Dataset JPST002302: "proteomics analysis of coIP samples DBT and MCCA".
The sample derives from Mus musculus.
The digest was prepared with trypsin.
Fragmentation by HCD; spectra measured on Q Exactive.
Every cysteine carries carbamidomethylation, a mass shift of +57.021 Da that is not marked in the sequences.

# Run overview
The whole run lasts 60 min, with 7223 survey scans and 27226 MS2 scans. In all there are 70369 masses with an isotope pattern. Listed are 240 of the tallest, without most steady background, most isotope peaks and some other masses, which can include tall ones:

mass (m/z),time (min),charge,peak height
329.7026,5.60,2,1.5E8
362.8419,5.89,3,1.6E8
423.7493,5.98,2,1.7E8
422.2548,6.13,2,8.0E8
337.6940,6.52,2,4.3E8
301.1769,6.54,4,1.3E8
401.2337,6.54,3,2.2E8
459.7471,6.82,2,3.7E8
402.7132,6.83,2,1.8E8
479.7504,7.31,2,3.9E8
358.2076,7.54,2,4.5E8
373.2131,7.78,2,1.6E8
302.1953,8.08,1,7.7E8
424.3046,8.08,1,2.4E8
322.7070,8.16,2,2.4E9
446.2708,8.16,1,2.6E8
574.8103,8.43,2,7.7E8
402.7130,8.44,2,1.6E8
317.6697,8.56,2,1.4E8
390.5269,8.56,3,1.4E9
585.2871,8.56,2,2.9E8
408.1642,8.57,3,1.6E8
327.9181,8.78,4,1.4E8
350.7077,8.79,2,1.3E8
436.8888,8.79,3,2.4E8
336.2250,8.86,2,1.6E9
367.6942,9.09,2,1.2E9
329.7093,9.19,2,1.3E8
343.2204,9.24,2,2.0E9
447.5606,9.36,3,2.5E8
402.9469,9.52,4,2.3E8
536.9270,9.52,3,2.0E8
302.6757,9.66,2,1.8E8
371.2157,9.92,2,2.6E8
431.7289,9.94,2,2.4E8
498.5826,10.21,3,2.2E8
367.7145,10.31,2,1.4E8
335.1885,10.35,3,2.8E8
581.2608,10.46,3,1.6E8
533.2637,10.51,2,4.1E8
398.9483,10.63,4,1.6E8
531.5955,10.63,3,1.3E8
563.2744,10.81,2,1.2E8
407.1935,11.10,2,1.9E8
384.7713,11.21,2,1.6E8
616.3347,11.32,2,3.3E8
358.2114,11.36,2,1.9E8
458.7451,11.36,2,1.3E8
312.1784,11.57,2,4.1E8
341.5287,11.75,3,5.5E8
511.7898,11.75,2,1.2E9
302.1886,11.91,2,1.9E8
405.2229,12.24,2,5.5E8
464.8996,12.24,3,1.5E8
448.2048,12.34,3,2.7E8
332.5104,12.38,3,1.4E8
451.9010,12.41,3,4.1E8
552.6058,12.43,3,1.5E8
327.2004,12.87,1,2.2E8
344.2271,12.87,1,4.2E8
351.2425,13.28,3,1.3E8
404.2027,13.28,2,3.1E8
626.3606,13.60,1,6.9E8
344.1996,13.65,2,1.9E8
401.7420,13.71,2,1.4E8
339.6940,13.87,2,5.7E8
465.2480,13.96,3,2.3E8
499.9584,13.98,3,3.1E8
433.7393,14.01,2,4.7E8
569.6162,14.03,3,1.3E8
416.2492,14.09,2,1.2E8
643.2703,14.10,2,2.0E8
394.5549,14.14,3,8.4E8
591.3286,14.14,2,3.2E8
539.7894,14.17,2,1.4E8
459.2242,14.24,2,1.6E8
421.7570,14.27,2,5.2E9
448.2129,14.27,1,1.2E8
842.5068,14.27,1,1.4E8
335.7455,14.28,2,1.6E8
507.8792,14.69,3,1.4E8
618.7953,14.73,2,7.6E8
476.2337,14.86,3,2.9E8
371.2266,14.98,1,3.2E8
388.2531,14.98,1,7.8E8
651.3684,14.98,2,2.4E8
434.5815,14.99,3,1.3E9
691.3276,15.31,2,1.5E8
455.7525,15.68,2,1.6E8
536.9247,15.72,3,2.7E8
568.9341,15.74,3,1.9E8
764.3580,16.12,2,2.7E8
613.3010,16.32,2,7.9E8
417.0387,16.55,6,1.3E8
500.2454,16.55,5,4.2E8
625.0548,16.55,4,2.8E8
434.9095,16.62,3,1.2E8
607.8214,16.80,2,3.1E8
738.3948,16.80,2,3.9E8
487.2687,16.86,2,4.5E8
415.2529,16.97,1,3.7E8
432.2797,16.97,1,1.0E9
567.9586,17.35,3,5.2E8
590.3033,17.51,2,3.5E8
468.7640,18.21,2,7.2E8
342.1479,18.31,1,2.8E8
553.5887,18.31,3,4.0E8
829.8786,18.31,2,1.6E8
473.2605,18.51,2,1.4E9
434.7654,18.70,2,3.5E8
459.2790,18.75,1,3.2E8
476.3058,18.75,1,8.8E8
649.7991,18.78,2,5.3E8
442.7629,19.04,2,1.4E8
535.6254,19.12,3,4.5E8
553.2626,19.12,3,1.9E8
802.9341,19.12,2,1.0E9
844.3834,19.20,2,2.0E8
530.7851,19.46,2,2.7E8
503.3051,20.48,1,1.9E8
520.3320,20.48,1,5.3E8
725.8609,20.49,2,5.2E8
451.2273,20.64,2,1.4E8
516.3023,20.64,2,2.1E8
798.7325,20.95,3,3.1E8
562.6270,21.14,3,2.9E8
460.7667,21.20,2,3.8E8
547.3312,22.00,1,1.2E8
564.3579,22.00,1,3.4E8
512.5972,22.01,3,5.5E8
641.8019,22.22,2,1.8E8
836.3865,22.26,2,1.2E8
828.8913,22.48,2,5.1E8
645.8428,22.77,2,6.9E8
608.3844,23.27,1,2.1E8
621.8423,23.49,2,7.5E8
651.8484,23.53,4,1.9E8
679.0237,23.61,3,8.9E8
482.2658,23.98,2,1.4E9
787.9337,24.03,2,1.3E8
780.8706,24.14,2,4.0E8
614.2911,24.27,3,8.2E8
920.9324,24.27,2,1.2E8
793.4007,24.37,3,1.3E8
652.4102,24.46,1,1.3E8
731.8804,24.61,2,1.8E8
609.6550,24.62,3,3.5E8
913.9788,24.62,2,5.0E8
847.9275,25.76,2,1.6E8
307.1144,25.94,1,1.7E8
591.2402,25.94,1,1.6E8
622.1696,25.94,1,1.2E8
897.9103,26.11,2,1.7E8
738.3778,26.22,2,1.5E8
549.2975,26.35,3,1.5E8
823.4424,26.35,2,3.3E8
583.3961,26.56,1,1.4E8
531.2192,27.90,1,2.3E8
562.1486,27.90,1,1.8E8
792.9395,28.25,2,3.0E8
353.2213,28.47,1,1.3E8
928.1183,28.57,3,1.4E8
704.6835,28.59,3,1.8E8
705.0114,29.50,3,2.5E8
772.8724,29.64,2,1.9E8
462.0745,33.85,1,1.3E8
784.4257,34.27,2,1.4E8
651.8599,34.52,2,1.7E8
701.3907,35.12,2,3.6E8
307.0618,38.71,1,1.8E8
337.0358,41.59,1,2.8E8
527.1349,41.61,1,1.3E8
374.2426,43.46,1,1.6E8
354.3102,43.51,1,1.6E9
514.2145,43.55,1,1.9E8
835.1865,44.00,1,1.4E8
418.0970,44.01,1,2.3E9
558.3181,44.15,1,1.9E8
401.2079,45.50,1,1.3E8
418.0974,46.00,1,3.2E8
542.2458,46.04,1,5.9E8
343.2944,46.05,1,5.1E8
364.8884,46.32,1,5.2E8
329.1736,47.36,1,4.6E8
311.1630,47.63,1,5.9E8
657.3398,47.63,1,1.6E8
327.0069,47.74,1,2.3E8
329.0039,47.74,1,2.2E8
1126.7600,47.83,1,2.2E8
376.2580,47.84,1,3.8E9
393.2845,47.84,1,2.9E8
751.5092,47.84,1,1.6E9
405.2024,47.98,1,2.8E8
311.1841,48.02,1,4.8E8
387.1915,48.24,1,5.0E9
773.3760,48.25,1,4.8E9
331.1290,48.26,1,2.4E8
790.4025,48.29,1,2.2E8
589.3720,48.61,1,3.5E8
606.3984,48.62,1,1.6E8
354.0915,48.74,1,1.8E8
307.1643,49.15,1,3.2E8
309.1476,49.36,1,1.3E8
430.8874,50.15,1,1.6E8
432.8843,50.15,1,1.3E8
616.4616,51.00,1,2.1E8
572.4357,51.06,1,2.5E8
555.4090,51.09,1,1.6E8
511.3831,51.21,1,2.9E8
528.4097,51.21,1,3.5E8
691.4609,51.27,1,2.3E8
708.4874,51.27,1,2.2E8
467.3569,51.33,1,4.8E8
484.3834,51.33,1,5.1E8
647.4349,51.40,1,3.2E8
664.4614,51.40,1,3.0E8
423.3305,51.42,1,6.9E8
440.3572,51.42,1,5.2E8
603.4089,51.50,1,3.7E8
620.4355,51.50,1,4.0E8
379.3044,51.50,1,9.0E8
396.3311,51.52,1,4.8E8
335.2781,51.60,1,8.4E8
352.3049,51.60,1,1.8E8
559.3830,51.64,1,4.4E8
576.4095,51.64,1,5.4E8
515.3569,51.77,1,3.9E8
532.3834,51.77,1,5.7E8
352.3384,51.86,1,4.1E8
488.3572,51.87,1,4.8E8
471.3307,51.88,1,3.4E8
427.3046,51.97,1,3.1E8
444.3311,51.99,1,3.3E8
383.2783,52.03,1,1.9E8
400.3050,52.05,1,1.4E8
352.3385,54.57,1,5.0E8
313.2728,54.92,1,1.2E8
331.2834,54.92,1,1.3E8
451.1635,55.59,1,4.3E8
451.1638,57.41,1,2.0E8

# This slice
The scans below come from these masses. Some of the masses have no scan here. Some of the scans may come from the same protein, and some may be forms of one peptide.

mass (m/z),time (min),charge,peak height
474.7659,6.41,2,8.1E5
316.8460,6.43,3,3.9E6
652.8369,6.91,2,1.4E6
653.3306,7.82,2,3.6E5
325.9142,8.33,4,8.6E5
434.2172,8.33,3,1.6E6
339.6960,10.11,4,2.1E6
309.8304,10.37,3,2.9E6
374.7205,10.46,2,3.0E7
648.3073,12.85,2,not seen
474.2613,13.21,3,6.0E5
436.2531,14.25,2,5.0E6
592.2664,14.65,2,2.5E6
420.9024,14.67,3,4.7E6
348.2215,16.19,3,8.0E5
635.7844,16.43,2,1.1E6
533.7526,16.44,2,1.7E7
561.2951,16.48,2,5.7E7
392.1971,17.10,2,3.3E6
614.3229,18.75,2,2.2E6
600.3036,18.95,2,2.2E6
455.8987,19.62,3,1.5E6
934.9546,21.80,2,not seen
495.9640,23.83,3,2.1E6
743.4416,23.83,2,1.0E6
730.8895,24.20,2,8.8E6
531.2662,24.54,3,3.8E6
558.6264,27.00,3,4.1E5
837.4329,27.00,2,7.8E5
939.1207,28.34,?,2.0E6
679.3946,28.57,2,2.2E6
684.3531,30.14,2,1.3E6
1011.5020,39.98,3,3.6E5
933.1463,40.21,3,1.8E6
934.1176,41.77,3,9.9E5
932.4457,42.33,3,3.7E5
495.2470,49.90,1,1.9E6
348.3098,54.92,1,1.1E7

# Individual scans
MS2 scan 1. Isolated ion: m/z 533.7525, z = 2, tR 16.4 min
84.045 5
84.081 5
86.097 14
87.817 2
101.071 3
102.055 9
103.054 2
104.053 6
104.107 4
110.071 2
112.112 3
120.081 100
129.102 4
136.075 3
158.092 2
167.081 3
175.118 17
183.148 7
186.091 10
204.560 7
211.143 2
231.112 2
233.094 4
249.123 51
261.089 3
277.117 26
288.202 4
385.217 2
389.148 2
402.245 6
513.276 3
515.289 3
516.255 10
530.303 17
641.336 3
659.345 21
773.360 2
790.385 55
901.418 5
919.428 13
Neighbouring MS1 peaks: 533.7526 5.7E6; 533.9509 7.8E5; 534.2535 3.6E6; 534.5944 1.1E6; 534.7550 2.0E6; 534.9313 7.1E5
Top candidate: FEMEQNLR
Probability correct: 0.99
From: Keratin, type I cytoskeletal 9 (KRT9, P35527, Homo sapiens) (or a close relative), a common contaminant
Peak identities: immonium E-H2O 84.045, immonium L/I 86.097, immonium Q 101.071, immonium E 102.055, immonium M 104.053, immonium F 120.081, y1-NH3 158.092, y1 175.118, EM-CO internal 233.094, a2 249.123, EM internal 261.089, b2 277.117, y2 288.202, y3-NH3 385.217, MEQ internal 389.148, y3 402.245, y4-NH3 513.276, y4 530.303, y5-H2O 641.336, y5 659.345, y6-NH3 773.360, y6 790.385, y7-H2O 901.418, y7 919.428

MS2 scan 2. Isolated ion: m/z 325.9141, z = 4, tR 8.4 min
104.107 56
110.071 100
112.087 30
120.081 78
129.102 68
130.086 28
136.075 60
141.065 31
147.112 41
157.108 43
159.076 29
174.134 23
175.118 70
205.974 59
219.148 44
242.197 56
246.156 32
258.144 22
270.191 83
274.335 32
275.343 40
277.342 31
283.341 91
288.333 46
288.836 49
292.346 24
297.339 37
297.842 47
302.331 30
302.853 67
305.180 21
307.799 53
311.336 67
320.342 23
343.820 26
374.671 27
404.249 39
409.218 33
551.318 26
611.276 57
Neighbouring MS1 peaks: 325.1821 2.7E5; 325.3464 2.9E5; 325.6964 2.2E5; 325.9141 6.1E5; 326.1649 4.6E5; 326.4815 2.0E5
Top candidate: RLPDAHSDYAR
Probability correct: 0.99
From: RNA-binding protein 14 (Rbm14, Q8C2Q3)
Peak identities: immonium H 110.071, immonium R-NH3 112.087, immonium Y 136.075, y1-H2O 157.108, y1 175.118, a2 242.197, y2 246.156, b2 270.191, y6²⁺ 374.671, y3 409.218, y5 611.276

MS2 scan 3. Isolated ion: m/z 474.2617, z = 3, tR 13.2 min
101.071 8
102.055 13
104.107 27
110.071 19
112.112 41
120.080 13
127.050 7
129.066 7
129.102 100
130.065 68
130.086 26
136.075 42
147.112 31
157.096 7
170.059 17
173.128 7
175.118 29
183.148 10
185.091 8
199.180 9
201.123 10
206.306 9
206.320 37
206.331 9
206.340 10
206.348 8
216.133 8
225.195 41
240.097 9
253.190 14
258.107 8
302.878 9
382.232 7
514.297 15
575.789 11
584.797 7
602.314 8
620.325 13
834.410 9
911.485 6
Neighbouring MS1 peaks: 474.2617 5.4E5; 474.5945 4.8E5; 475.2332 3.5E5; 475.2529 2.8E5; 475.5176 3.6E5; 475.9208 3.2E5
Top candidate: [+26.0157]-LLEQYKEESKK
Probability correct: 0.80
Not ruled out: something unlisted 0.20
From: Heterogeneous nuclear ribonucleoprotein U (Hnrnpu, Q8VEK3), if the peptide is right
Peak identities: immonium Q 101.071, immonium E 102.055, a1 112.112, y1-H2O 129.102, y1-NH3 130.086, immonium Y 136.075, y1 147.112, a2 225.195, b2 253.190, b3 382.232, y9-H2O²⁺ 575.789, y9²⁺ 584.797, y5-H2O 602.314, y5 620.325, y7 911.485

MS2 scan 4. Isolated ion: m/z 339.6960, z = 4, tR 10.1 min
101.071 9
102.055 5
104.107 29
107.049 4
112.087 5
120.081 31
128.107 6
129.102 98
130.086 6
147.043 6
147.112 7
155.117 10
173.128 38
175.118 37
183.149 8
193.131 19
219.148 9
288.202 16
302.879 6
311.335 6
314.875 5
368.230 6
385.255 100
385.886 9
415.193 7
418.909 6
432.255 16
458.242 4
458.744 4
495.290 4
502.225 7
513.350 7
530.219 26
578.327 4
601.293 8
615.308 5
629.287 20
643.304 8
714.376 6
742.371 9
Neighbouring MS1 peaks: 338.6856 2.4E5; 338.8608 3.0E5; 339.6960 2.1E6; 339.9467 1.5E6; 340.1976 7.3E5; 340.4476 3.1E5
Top candidate: TVDREELKPIR
Probability correct: 0.99
From: Carnitine O-palmitoyltransferase 1, liver isoform (Cpt1a, P97742)
Peak identities: immonium E 102.055, immonium R-NH3 112.087, a2 173.128, y1 175.118, y3²⁺ 193.131, y2 288.202, y3-NH3 368.230, y3 385.255, y9³⁺ 385.886, REE internal 415.193, y10³⁺ 418.909, y4 513.350, DREE internal 530.219, y9²⁺ 578.327, b5 601.293

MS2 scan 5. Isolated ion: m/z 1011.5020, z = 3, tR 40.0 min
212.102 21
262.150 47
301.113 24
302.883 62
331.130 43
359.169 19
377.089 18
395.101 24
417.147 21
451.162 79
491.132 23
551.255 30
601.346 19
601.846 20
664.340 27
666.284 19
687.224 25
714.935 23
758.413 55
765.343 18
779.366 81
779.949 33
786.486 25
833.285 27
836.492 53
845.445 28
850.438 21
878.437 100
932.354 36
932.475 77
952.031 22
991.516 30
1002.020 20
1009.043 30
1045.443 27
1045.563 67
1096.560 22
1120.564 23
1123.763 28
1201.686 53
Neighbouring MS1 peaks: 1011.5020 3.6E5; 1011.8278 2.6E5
Top candidate: no peptide assigned

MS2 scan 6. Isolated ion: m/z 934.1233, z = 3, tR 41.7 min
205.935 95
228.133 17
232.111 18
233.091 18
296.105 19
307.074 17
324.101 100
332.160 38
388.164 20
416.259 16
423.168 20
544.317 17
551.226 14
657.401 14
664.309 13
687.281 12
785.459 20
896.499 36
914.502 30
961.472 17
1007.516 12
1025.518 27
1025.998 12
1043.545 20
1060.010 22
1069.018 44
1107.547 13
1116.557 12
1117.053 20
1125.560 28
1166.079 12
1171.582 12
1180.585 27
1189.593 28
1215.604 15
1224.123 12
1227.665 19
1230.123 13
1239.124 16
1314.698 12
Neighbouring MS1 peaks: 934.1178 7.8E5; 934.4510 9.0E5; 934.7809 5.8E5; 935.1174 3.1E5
Top candidate: unknown

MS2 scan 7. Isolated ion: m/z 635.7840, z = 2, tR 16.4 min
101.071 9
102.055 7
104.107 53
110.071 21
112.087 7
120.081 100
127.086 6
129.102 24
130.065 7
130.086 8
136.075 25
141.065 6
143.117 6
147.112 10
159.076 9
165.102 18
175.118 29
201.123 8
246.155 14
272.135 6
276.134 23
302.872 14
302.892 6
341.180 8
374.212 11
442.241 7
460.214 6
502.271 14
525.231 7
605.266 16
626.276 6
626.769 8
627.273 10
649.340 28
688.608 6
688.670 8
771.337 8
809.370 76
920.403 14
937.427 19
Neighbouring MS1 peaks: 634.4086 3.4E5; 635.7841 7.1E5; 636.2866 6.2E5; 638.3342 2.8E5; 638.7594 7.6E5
Top candidate: ADFQCFQQAR
Probability correct: 0.99
From: Collagen alpha-1(XV) chain (Col15a1, O35206) (or a close relative)
Peak identities: immonium Q 101.071, immonium R-NH3 112.087, immonium F 120.081, a2 159.076, y1 175.118, y2 246.155, FQ internal 276.134, y3 374.212, y4 502.271, parent-NH3²⁺ 627.273, y5 649.340, y6 809.370, y7-NH3 920.403, y7 937.427

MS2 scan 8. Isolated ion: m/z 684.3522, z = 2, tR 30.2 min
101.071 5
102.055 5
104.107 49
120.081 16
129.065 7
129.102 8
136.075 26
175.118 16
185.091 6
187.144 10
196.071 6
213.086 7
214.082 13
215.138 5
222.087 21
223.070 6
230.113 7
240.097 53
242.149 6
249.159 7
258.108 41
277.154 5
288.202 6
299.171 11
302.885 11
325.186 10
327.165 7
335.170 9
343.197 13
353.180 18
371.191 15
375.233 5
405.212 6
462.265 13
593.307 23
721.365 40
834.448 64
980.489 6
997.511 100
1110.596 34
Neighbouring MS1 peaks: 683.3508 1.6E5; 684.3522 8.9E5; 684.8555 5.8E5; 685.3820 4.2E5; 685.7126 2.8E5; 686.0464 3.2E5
Top candidate: [+42.0106]-NTLYLQMSSLR
Probability correct: 0.85
Not ruled out: something unlisted 0.15
From: Ig heavy chain V region 5-76 (P18529)
Peak identities: immonium Q 101.071, a1 129.065, immonium Y 136.075, y1 175.118, TL-CO internal 187.144, TL internal 215.138, a2 230.113, b2-H2O 240.097, LQ internal 242.149, LY-CO internal 249.159, b2 258.108, LY internal 277.154, y2 288.202, a3 343.197, b3-H2O 353.180, b3 371.191, y3 375.233, YLQ internal 405.212, y4 462.265, y5 593.307, y6 721.365, y7 834.448, y8-NH3 980.489, y8 997.511, y9 1110.596

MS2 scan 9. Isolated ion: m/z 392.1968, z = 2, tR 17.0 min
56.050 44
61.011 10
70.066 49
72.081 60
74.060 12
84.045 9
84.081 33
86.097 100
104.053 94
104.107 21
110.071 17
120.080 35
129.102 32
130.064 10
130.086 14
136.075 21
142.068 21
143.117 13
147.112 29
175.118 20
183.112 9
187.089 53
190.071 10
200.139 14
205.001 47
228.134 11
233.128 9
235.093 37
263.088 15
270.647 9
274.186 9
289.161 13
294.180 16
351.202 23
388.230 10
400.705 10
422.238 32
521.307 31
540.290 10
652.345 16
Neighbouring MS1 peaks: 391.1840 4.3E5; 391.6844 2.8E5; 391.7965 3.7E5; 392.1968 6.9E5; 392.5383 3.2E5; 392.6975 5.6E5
Top candidate: MMVAGFK
Probability correct: 0.99
From: Heterogeneous nuclear ribonucleoprotein U (Hnrnpu, Q8VEK3)
Peak identities: immonium V 72.081, immonium K-NH3 84.081, immonium M 104.053, immonium F 120.080, y1-H2O 129.102, y1-NH3 130.086, y1 147.112, VAG internal 228.134, a2 235.093, b2 263.088, y2 294.180, y3 351.202, y4 422.238, y5 521.307, y6 652.345

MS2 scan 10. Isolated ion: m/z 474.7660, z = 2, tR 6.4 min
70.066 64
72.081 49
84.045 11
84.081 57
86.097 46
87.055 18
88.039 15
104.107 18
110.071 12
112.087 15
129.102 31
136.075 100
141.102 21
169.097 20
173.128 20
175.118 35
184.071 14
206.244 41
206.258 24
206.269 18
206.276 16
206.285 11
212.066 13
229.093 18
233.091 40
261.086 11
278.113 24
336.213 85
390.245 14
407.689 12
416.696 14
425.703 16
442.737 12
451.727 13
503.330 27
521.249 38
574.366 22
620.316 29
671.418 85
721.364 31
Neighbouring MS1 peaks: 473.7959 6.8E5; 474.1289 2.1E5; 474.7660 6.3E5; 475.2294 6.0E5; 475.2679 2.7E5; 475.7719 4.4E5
Top candidate: YNPALKSR
Probability correct: 0.99
From: Igh protein (Igh, Q58E53)
Peak identities: immonium P 70.066, immonium K-NH3 84.081, immonium L/I 86.097, immonium N 87.055, immonium R-NH3 112.087, immonium Y 136.075, PA-CO internal 141.102, PA internal 169.097, y1 175.118, b2-NH3 261.086, b2 278.113, y6²⁺ 336.213, y3 390.245, y4 503.330, y5 574.366, y6 671.418

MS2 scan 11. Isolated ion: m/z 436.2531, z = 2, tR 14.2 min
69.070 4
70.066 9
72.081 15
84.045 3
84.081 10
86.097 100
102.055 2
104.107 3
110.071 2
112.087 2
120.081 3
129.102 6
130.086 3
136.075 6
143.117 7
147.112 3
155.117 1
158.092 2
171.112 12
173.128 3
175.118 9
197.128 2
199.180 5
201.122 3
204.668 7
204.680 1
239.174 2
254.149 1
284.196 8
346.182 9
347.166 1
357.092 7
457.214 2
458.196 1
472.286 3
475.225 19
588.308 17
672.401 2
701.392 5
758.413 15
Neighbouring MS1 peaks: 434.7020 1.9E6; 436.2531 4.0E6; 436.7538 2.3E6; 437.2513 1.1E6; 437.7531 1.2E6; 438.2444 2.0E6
Top candidate: AVIIEGNR
Probability correct: 0.99
From: Ankyrin repeat domain-containing protein 27 (Ankrd27, C4TGC3)
Peak identities: immonium V 72.081, immonium E-H2O 84.045, immonium L/I 86.097, immonium E 102.055, immonium R-NH3 112.087, a2 143.117, y1-NH3 158.092, b2 171.112, y1 175.118, b3 284.196, y3 346.182, y4-H2O 457.214, y4-NH3 458.196, y4 475.225, y5 588.308, y6 701.392

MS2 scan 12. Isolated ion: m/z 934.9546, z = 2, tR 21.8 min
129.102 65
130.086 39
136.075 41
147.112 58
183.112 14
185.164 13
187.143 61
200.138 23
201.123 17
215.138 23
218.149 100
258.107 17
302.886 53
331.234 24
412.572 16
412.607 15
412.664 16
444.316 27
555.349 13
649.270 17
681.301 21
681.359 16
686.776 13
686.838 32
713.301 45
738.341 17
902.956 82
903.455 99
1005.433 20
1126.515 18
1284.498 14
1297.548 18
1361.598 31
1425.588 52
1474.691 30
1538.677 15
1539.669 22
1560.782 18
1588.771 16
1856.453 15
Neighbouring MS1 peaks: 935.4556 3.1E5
Top candidate: TLNDM[+15.9949]RQ[+0.9840]EYEQLIAK
Probability correct: 0.60
Not ruled out: TLN[+0.9840]DM[+15.9949]RQEYEQLIAK 0.35
The doubt is over which residue is modified.
From: Keratin, type I cytoskeletal 9 (KRT9, P35527, Homo sapiens) (or a close relative), a common contaminant
Peak identities (first sequence): y1-H2O 129.102, y1-NH3 130.086, immonium Y 136.075, y1 147.112, a2 187.143, y2-H2O 200.138, y2-NH3 201.123, b2 215.138, y2 218.149, EQ internal 258.107, y3 331.234, y4 444.316, y5-NH3 555.349, b10²⁺ 649.270, b11²⁺ 713.301, parent-CH4SO²⁺ 902.956, parent-CH4SO²⁺ iso1 903.455, b8 1005.433, b10 1297.548, b11-CH4SO 1361.598, b11 1425.588, b12 1538.677, b12 iso1 1539.669

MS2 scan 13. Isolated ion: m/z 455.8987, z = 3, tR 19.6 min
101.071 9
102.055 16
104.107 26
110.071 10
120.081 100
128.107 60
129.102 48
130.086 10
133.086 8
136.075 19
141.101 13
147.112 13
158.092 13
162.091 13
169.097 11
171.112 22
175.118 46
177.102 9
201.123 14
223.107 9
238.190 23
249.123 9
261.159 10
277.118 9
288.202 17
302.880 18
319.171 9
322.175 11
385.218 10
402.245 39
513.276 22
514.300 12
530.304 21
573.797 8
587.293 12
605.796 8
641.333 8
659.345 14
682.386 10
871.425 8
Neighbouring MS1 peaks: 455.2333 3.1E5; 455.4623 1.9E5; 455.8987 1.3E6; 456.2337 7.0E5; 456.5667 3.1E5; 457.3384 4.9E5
Against scan 1, this peptide measures about 299.18 Da heavier. Shared peaks include scan 1's y1, y2, y3, y4 and y5.
Top candidate: [+42.0106]-IKFEM[+15.9949]EQNLR
Probability correct: 0.90
From: Keratin, type I cytoskeletal 9 (KRT9, P35527, Homo sapiens) (or a close relative), a common contaminant
Peak identities: immonium Q 101.071, immonium E 102.055, immonium F 120.081, a1 128.107, y1-NH3 158.092, y1 175.118, FE-CO internal 249.123, FE internal 277.118, y2 288.202, y3-NH3 385.218, y3 402.245, y4-NH3 513.276, y4 530.304, y9-CH4SO²⁺ 573.797, y9²⁺ 605.796, y5-H2O 641.333, y5 659.345, y7-CH4SO 871.425

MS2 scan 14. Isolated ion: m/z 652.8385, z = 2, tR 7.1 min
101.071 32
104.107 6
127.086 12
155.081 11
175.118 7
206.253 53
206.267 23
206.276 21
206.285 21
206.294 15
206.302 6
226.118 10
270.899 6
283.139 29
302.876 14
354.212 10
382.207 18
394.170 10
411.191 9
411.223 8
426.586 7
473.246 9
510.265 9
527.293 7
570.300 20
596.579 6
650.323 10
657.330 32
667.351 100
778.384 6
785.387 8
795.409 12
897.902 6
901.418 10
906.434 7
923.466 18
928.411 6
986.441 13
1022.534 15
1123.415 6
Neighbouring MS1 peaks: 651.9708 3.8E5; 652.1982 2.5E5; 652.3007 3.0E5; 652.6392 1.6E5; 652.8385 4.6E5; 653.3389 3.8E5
Top candidate: GPQVQQPPPSNR
Probability correct: 0.99
From: Protein transport protein Sec23A (Sec23a, Q01405)
Peak identities: immonium Q 101.071, a2 127.086, b2 155.081, y1 175.118, PQ internal 226.118, b3 283.139, a4 354.212, b4 382.207, y4 473.246, b5 510.265, y5 570.300, y6-NH3 650.323, y6 667.351, y7-NH3 778.384, y7 795.409, y8-NH3 906.434, y8 923.466, y9 1022.534

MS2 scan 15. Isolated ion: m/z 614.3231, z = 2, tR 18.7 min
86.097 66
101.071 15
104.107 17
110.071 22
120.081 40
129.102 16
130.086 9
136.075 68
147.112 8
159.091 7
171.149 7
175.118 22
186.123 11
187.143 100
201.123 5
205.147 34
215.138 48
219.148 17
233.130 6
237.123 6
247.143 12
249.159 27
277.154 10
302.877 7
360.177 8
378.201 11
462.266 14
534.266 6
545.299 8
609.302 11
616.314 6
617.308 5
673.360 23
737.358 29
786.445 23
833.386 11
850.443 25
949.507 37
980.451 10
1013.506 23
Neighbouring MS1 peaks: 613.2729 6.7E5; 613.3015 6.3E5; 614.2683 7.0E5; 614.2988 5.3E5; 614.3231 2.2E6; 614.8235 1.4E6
Top candidate: TLYLQM[+15.9949]SSLR
Probability correct: 0.99
From: Ig heavy chain V region 5-76 (P18529)
Peak identities: immonium L/I 86.097, immonium Q 101.071, immonium Y 136.075, y1 175.118, a2 187.143, SL internal 201.123, b2 215.138, LY-CO internal 249.159, LY internal 277.154, y6-H2O²⁺ 360.177, b3 378.201, y4 462.266, y5-CH4SO 545.299, y5 609.302, y6-CH4SO 673.360, y6 737.358, y7-CH4SO 786.445, y7 850.443, y8-CH4SO 949.507, y8 1013.506

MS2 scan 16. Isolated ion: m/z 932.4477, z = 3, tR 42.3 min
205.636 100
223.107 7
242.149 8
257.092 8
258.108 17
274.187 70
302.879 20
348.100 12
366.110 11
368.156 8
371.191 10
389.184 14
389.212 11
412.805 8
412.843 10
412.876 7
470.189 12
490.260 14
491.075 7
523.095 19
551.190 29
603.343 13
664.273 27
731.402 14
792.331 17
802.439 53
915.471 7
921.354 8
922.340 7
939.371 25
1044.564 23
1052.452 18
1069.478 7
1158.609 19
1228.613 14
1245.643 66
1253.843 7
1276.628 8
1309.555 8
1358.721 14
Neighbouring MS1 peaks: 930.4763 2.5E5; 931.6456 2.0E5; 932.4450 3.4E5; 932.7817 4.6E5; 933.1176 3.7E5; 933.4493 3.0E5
Top candidate: [+42.0106]-YCGQLQM[+15.9949]IQEQISNLEAQITDVR
Probability correct: 0.85
Not ruled out: something unlisted 0.15
From: Keratin, type I cytoskeletal 9 (KRT9, P35527, Homo sapiens) (or a close relative), a common contaminant
Peak identities: QL internal 242.149, QE internal 258.108, y2 274.187, b2-H2O 348.100, b2 366.110, IQE internal 371.191, LQM[+15.9949] internal 389.184, y3 389.212, y4 490.260, b4 551.190, y5 603.343, b5 664.273, y6 731.402, b6 792.331, y7 802.439, b7-H2O 921.354, b7-NH3 922.340, b7 939.371, y9 1044.564, b8 1052.452, y10 1158.609, y11-NH3 1228.613, y11 1245.643, b10 1309.555, y12 1358.721

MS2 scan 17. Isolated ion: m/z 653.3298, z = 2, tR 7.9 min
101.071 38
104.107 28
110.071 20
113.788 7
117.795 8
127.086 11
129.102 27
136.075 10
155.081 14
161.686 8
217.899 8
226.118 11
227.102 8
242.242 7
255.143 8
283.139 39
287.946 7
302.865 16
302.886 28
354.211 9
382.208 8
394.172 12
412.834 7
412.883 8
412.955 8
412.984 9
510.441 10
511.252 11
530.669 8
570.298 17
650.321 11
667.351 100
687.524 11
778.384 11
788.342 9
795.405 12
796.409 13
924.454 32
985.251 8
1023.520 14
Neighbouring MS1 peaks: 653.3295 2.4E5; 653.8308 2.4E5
Against scan 14, the neutral mass is about 0.98 Da heavier. Recurring here: scan 14's b2, b3, b4, y5, y6 and y7. Moved by the same mass: scan 14's b5 to 511.252, y8 to 924.454, y9 to 1023.520.
Top candidate: GPQVQ[+0.9840]QPPPSNR
Probability correct: 0.99
From: Protein transport protein Sec23A (Sec23a, Q01405)
Peak identities: immonium Q 101.071, a2 127.086, b2 155.081, PQ internal 226.118, a3 255.143, b3 283.139, a4 354.211, b4 382.208, b5 511.252, y5 570.298, y6-NH3 650.321, y6 667.351, y7-NH3 778.384, y7 795.405, y8 924.454, y9 1023.520

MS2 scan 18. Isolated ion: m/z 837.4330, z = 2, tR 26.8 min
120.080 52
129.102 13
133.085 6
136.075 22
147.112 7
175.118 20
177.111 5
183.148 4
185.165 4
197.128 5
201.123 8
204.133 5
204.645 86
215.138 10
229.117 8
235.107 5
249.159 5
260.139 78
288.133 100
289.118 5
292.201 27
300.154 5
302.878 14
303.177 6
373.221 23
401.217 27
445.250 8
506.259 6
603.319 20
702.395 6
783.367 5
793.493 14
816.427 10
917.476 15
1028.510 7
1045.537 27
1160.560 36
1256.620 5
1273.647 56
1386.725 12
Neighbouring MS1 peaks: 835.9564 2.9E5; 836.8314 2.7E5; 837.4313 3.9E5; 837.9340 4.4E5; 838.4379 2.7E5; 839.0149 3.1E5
Top candidate: [+26.0157]-NFILDQTNVSAAAQR
Probability correct: 0.85
Not ruled out: something unlisted 0.15
From: Heterogeneous nuclear ribonucleoprotein U (Hnrnpu, Q8VEK3)
Peak identities: immonium F 120.080, y1 175.118, LD-CO internal 201.123, LD internal 229.117, a2 260.139, b2 288.133, y2 303.177, a3 373.221, b3 401.217, y4 445.250, y6 603.319, y8 816.427, y9 917.476, y10-NH3 1028.510, y10 1045.537, y11 1160.560, y12-NH3 1256.620, y12 1273.647, y13 1386.725

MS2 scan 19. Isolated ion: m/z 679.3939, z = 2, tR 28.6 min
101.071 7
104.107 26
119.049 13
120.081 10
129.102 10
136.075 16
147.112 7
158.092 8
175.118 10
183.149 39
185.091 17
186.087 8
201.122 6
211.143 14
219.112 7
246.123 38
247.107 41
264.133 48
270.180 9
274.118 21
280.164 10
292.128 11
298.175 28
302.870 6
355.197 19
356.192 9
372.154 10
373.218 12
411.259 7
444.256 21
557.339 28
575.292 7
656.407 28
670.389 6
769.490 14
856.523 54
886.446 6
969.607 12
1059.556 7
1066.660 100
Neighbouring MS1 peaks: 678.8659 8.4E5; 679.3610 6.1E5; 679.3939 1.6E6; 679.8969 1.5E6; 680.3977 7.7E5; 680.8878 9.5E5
Top candidate: QYPISLVLAPTR
Probability correct: 0.99
From: ATP-dependent RNA helicase DDX3X (Ddx3x, Q62167) (or a close relative)
Peak identities: a1 101.071, immonium Y 136.075, y1-NH3 158.092, y1 175.118, PI-CO internal 183.149, IS internal 201.122, PI internal 211.143, a2 264.133, b2-H2O 274.118, PIS-H2O internal 280.164, b2 292.128, PIS internal 298.175, y3-NH3 356.192, b3-NH3 372.154, y3 373.218, PISL internal 411.259, y4 444.256, y5 557.339, y6 656.407, parent-H2O²⁺ 670.389, y7 769.490, y8 856.523, y9 969.607, y10 1066.660

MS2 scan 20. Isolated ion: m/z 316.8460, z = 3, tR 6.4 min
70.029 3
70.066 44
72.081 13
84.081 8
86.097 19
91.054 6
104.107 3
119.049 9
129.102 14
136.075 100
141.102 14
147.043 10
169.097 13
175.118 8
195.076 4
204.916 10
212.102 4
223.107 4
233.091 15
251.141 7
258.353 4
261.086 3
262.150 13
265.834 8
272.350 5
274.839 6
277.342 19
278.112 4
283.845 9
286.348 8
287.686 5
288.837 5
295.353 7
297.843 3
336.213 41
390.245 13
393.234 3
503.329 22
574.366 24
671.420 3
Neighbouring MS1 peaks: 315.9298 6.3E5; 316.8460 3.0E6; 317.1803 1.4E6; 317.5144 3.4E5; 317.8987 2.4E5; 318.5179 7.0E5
The same neutral mass as scan 10, in a different charge state and at about the same time. Recurring here: scan 10's b2, y1, y3, y4, y5, y6 and y6²⁺.
Top candidate: YNPALKSR
Probability correct: 0.99
From: Igh protein (Igh, Q58E53)
Peak identities: immonium P 70.066, immonium K-NH3 84.081, immonium L/I 86.097, immonium Y 136.075, PA-CO internal 141.102, PA internal 169.097, y1 175.118, NP internal 212.102, b2-NH3 261.086, y2 262.150, b2 278.112, y5²⁺ 287.686, y6²⁺ 336.213, y3 390.245, y7²⁺ 393.234, y4 503.329, y5 574.366, y6 671.420

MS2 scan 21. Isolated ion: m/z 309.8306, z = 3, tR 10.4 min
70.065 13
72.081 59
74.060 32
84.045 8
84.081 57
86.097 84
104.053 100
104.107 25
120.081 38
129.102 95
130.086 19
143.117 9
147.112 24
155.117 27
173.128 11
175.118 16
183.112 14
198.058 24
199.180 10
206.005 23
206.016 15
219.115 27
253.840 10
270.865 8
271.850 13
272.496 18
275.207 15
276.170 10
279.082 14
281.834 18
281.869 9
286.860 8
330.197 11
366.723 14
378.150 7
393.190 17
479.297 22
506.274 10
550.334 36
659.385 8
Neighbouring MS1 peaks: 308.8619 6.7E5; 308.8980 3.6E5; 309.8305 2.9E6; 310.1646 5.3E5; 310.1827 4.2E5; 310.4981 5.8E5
Top candidate: M[+15.9949]MVAGFKK
Probability correct: 0.70
Not ruled out: MM[+15.9949]VAGFKK 0.25
The doubt is over which residue is modified.
From: Heterogeneous nuclear ribonucleoprotein U (Hnrnpu, Q8VEK3)
Peak identities (first sequence): immonium V 72.081, y1²⁺ 74.060, immonium K-NH3 84.081, immonium M 104.053, immonium F 120.081, y1-H2O 129.102, y1-NH3 130.086, y1 147.112, y2 275.207, b2 279.082, b3 378.150, y4 479.297, y5 550.334

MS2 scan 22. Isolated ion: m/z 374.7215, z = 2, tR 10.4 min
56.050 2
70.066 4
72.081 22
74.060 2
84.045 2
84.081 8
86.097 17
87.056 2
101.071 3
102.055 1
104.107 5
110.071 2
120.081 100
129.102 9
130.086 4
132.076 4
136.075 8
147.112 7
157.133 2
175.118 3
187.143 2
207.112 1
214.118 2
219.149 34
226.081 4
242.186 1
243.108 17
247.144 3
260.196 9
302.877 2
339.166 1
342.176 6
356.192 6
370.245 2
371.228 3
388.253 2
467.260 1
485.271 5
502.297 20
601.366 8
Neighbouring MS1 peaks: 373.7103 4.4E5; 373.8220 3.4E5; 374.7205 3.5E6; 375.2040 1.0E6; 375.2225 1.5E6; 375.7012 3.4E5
Top candidate: unidentified

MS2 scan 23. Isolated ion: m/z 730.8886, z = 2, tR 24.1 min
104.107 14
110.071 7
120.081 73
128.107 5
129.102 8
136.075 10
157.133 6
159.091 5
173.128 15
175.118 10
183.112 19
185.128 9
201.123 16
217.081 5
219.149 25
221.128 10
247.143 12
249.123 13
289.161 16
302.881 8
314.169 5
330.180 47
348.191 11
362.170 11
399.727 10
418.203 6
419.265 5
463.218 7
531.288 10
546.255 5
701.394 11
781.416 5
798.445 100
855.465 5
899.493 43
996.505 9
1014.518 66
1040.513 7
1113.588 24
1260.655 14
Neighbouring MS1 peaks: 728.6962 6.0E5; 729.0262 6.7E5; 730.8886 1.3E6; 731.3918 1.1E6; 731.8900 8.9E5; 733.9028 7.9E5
Top candidate: VTFVDTPGIIENR
Probability correct: 0.99
From: Sarcalumenin (Srl, Q7TQ48)
Peak identities: immonium F 120.081, a2 173.128, y1 175.118, b2-H2O 183.112, b2 201.123, DT internal 217.081, FV-CO internal 219.149, TF-CO internal 221.128, FV internal 247.143, TF internal 249.123, y2 289.161, b3-H2O 330.180, b3 348.191, FVD internal 362.170, y7²⁺ 399.727, y3 418.203, TFVD internal 463.218, y4 531.288, y6 701.394, y7-NH3 781.416, y7 798.445, y8 899.493, y9-H2O 996.505, y9 1014.518, y10 1113.588, y11 1260.655

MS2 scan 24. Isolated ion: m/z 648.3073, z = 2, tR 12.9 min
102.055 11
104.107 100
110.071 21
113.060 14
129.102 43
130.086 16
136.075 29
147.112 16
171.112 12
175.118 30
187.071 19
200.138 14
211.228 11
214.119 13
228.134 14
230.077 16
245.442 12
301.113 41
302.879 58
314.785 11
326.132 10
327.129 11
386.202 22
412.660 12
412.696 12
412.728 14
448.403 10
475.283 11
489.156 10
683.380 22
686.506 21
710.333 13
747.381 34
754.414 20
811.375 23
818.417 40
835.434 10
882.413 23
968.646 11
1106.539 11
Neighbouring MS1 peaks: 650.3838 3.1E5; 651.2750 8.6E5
Top candidate: ADNLATQM[+31.9898]LMR
Probability correct: 0.50
Not ruled out: ADNLATQMLM[+31.9898]R 0.35
The doubt is over which residue is modified.
From: Sarcalumenin (Srl, Q7TQ48)
Peak identities (first sequence): y1 175.118, b2 187.071, b3 301.113, y5 710.333, y6 811.375, y7 882.413

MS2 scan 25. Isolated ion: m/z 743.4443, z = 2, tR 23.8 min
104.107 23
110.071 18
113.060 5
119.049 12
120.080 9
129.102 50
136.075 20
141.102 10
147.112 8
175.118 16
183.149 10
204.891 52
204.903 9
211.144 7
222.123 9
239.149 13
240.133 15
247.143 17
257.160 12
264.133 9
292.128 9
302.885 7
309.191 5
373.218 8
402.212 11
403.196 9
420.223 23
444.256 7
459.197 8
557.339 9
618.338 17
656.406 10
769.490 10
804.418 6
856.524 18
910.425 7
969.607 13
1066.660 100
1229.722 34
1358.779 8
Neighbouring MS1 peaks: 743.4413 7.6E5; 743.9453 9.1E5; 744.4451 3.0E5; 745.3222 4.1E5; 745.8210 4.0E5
Compared with scan 19, the neutral mass is about 128.10 Da heavier. Recurring here: scan 19's y3, y4, y5, y6, y7, y8, y9 and y10. Moved by the same mass: that scan's b2 to 420.223 (b3 here).
Top candidate: KQYPISLVLAPTR
Probability correct: 0.99
From: ATP-dependent RNA helicase DDX3X (Ddx3x, Q62167) (or a close relative)
Peak identities: immonium Y 136.075, y1 175.118, PI-CO internal 183.149, PI internal 211.144, b2-H2O 239.149, b2-NH3 240.133, b2 257.160, QY-CO internal 264.133, QY internal 292.128, y3 373.218, b3-H2O 402.212, b3-NH3 403.196, b3 420.223, y4 444.256, y5 557.339, y6 656.406, y7 769.490, y8 856.524, y9 969.607, y10 1066.660, y11 1229.722

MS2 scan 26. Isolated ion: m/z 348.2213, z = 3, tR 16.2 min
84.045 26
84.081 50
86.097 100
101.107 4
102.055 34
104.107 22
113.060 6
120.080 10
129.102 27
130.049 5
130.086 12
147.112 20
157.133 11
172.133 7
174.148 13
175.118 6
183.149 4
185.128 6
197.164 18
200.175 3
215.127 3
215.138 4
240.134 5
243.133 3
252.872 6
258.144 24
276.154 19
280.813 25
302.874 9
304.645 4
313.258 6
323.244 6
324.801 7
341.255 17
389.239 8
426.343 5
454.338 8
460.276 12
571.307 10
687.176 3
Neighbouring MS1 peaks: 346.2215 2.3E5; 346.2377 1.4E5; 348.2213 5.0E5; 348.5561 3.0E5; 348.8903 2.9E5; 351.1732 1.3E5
Top candidate: KVLLEAIEK
Probability correct: 0.99
From: Pre-mRNA-processing factor 39 (Prpf39, Q8K2Z2)
Peak identities: immonium E-H2O 84.045, immonium K-NH3 84.081, immonium L/I 86.097, a1 101.107, immonium E 102.055, y1-H2O 129.102, y1-NH3 130.086, y1 147.112, AI-CO internal 157.133, AI internal 185.128, a2 200.175, LE-CO internal 215.138, LE internal 243.133, y2-H2O 258.144, y2 276.154, a3 313.258, b3-H2O 323.244, b3 341.255, y3 389.239, a4 426.343, b4 454.338, y4 460.276, y5-H2O 571.307

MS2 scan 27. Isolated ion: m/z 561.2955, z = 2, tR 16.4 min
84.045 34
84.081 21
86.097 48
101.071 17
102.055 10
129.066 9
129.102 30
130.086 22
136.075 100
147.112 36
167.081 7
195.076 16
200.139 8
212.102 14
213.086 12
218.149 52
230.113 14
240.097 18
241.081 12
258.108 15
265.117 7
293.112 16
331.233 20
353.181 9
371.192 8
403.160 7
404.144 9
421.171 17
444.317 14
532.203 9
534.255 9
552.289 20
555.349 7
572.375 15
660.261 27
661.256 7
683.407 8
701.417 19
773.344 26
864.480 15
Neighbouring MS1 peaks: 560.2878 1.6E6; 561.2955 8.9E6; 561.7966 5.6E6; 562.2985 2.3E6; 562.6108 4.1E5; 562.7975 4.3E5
Top candidate: QEYEQLIAK
Probability correct: 0.99
From: Keratin, type I cytoskeletal 9 (KRT9, P35527, Homo sapiens) (or a close relative), a common contaminant
Peak identities: immonium E-H2O 84.045, immonium K-NH3 84.081, immonium L/I 86.097, a1 101.071, immonium E 102.055, y1-H2O 129.102, y1-NH3 130.086, immonium Y 136.075, y1 147.112, y2-H2O 200.139, y2 218.149, a2 230.113, b2-H2O 240.097, b2-NH3 241.081, b2 258.108, EY-CO internal 265.117, EY internal 293.112, y3 331.233, EQL-H2O internal 353.181, EQL internal 371.192, b3-H2O 403.160, b3-NH3 404.144, b3 421.171, y4 444.317, b4-H2O 532.203, YEQL internal 534.255, parent-H2O²⁺ 552.289, y5-NH3 555.349, y5 572.375, b5-H2O 660.261, y6-H2O 683.407, y6 701.417, b6-H2O 773.344, y7 864.480

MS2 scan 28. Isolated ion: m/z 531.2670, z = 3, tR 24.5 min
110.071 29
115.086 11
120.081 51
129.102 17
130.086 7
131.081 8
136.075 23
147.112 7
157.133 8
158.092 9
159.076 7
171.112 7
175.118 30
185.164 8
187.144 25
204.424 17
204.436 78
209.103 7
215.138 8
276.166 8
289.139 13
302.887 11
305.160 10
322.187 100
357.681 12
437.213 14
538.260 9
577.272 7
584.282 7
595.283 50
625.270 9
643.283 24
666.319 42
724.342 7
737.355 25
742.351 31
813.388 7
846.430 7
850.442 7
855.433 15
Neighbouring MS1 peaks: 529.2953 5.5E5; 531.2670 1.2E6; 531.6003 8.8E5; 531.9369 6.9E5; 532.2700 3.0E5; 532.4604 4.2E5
Top candidate: GTFEHAVLAAGTDFR
Probability correct: 0.99
From: Pre-mRNA-processing factor 39 (Prpf39, Q8K2Z2)
Peak identities: immonium H 110.071, immonium F 120.081, a2 131.081, y1-NH3 158.092, b2 159.076, AV internal 171.112, y1 175.118, HA internal 209.103, y5-H2O²⁺ 289.139, y2-NH3 305.160, y2 322.187, y3 437.213, y4 538.260, y5-H2O 577.272, y5 595.283, b6-H2O 625.270, b6 643.283, y6 666.319, b7-H2O 724.342, y7 737.355, b7 742.351, y8 850.442, b8 855.433

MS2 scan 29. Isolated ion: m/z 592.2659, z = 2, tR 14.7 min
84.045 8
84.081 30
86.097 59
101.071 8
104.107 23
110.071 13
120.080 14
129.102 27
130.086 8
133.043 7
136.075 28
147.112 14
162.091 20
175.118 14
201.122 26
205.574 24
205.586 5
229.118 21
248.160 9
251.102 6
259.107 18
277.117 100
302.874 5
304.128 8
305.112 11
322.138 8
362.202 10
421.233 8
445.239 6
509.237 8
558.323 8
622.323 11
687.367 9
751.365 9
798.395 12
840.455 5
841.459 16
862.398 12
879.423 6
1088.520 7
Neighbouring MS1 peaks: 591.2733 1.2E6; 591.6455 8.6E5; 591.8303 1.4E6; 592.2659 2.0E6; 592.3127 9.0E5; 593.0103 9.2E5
Top candidate: [+42.0106]-DFQELM[+15.9949]NTK
Probability correct: 0.80
Not ruled out: something unlisted 0.20
From: Keratin, type II cytoskeletal 1 (Krt1, P04104) (or a close relative), a common contaminant, if the peptide is right
Peak identities: immonium E-H2O 84.045, immonium K-NH3 84.081, immonium L/I 86.097, immonium Q 101.071, immonium F 120.080, y1-H2O 129.102, y1-NH3 130.086, y1 147.112, y2 248.160, a2 277.117, b2 305.112, y3 362.202, y4-CH4SO 445.239, y4 509.237, y5-CH4SO 558.323, y5 622.323, y6-CH4SO 687.367, y6 751.365, y7-NH3 862.398, y7 879.423

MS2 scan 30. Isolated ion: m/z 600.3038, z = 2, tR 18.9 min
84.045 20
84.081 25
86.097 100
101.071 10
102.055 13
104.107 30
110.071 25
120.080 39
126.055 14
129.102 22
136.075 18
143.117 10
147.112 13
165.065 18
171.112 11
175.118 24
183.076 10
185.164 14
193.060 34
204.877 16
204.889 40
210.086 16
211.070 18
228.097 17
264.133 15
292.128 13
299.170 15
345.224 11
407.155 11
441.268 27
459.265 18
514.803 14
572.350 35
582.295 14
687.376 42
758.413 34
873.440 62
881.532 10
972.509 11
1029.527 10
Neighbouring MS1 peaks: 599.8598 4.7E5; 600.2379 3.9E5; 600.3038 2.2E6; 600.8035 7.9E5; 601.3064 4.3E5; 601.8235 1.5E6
Top candidate: [+42.0106]-QGVDADINGLR
Probability correct: 0.85
Not ruled out: something unlisted 0.15
From: Keratin, type I cytoskeletal 9 (KRT9, P35527, Homo sapiens) (or a close relative), a common contaminant
Peak identities: immonium Q-NH3 84.045, immonium L/I 86.097, immonium Q 101.071, GL-CO internal 143.117, GL internal 171.112, y1 175.118, b2-H2O 210.086, b2-NH3 211.070, b2 228.097, a3 299.170, y3 345.224, y4 459.265, y5 572.350, y6 687.376, y7 758.413, y8 873.440, y9 972.509, y10 1029.527

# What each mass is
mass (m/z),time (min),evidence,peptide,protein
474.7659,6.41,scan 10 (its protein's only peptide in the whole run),YNPALKSR,Igh (rests on one peptide)
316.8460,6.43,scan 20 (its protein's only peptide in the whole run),YNPALKSR,Igh (rests on one peptide)
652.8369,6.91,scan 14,GPQVQQPPPSNR,Sec23a
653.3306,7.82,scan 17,GPQVQ[+0.9840]QPPPSNR,Sec23a
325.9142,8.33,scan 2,RLPDAHSDYAR,Rbm14
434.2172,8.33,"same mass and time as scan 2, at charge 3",RLPDAHSDYAR,Rbm14
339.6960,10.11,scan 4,TVDREELKPIR,Cpt1a
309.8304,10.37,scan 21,M[+15.9949]MVAGFKK (site uncertain),Hnrnpu
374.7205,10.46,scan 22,no label,-
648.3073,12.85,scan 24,ADNLATQM[+31.9898]LMR (site uncertain),Srl
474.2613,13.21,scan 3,[+26.0157]-LLEQYKEESKK (uncertain),"Hnrnpu, if the peptide is right"
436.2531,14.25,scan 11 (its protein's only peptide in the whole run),AVIIEGNR,Ankrd27 (rests on one peptide)
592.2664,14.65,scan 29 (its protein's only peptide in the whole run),[+42.0106]-DFQELM[+15.9949]NTK (uncertain),"Krt1 (or a close relative), a contaminant, if the peptide is right (rests on one peptide)"
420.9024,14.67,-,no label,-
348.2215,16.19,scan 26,KVLLEAIEK,Prpf39
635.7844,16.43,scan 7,ADFQCFQQAR,Col15a1 (or a close relative)
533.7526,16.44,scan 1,FEMEQNLR,"KRT9 of Homo sapiens (or a close relative), a contaminant"
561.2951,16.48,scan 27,QEYEQLIAK,"KRT9 of Homo sapiens (or a close relative), a contaminant"
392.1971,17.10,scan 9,MMVAGFK,Hnrnpu
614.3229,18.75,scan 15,TLYLQM[+15.9949]SSLR,Ig heavy chain V region 5-76 (P18529)
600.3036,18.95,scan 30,[+42.0106]-QGVDADINGLR,"KRT9 of Homo sapiens (or a close relative), a contaminant"
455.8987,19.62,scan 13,[+42.0106]-IKFEM[+15.9949]EQNLR,"KRT9 of Homo sapiens (or a close relative), a contaminant"
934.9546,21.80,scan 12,TLNDM[+15.9949]RQ[+0.9840]EYEQLIAK (site uncertain),"KRT9 of Homo sapiens (or a close relative), a contaminant"
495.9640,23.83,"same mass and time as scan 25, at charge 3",KQYPISLVLAPTR,Ddx3x (or a close relative)
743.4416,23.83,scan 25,KQYPISLVLAPTR,Ddx3x (or a close relative)
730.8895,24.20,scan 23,VTFVDTPGIIENR,Srl
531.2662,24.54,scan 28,GTFEHAVLAAGTDFR,Prpf39
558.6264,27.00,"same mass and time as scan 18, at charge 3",[+26.0157]-NFILDQTNVSAAAQR,Hnrnpu
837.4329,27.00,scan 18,[+26.0157]-NFILDQTNVSAAAQR,Hnrnpu
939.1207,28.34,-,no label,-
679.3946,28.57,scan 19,QYPISLVLAPTR,Ddx3x (or a close relative)
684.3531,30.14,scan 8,[+42.0106]-NTLYLQMSSLR,Ig heavy chain V region 5-76 (P18529)
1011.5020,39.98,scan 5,no label,-
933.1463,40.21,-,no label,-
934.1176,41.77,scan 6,no label,-
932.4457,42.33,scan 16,[+42.0106]-YCGQLQM[+15.9949]IQEQISNLEAQITDVR,"KRT9 of Homo sapiens (or a close relative), a contaminant"
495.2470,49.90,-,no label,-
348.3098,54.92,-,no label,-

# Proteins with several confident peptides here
- Scans 1, 12, 13, 16, 27 and 30: 6 peptides of Keratin, type I cytoskeletal 9 (KRT9, P35527, Homo sapiens), a common contaminant. These scans cover residues 241-261, 322-336 and 405-427 of its 623 residues.
- Scans 8 and 15: 2 peptides of Ig heavy chain V region 5-76 (P18529). These scans cover residues 96-106 of its 117 residues.
- Scans 9, 18 and 21: 3 peptides of Heterogeneous nuclear ribonucleoprotein U (Hnrnpu, Q8VEK3). These scans cover residues 513-520 and 552-566 of its 800 residues. Scan 3 may belong here too.
- Scans 19 and 25: 2 peptides of ATP-dependent RNA helicase DDX3X (Ddx3x, Q62167). These scans cover residues 264-276 of its 662 residues. Each could also come from a close relative.
- Scans 23 and 24: 2 peptides of Sarcalumenin (Srl, Q7TQ48). These scans cover residues 185-197 and 256-266 of its 472 residues.
- Scans 26 and 28: 2 peptides of Pre-mRNA-processing factor 39 (Prpf39, Q8K2Z2). These scans cover residues 188-202 and 512-520 of its 665 residues.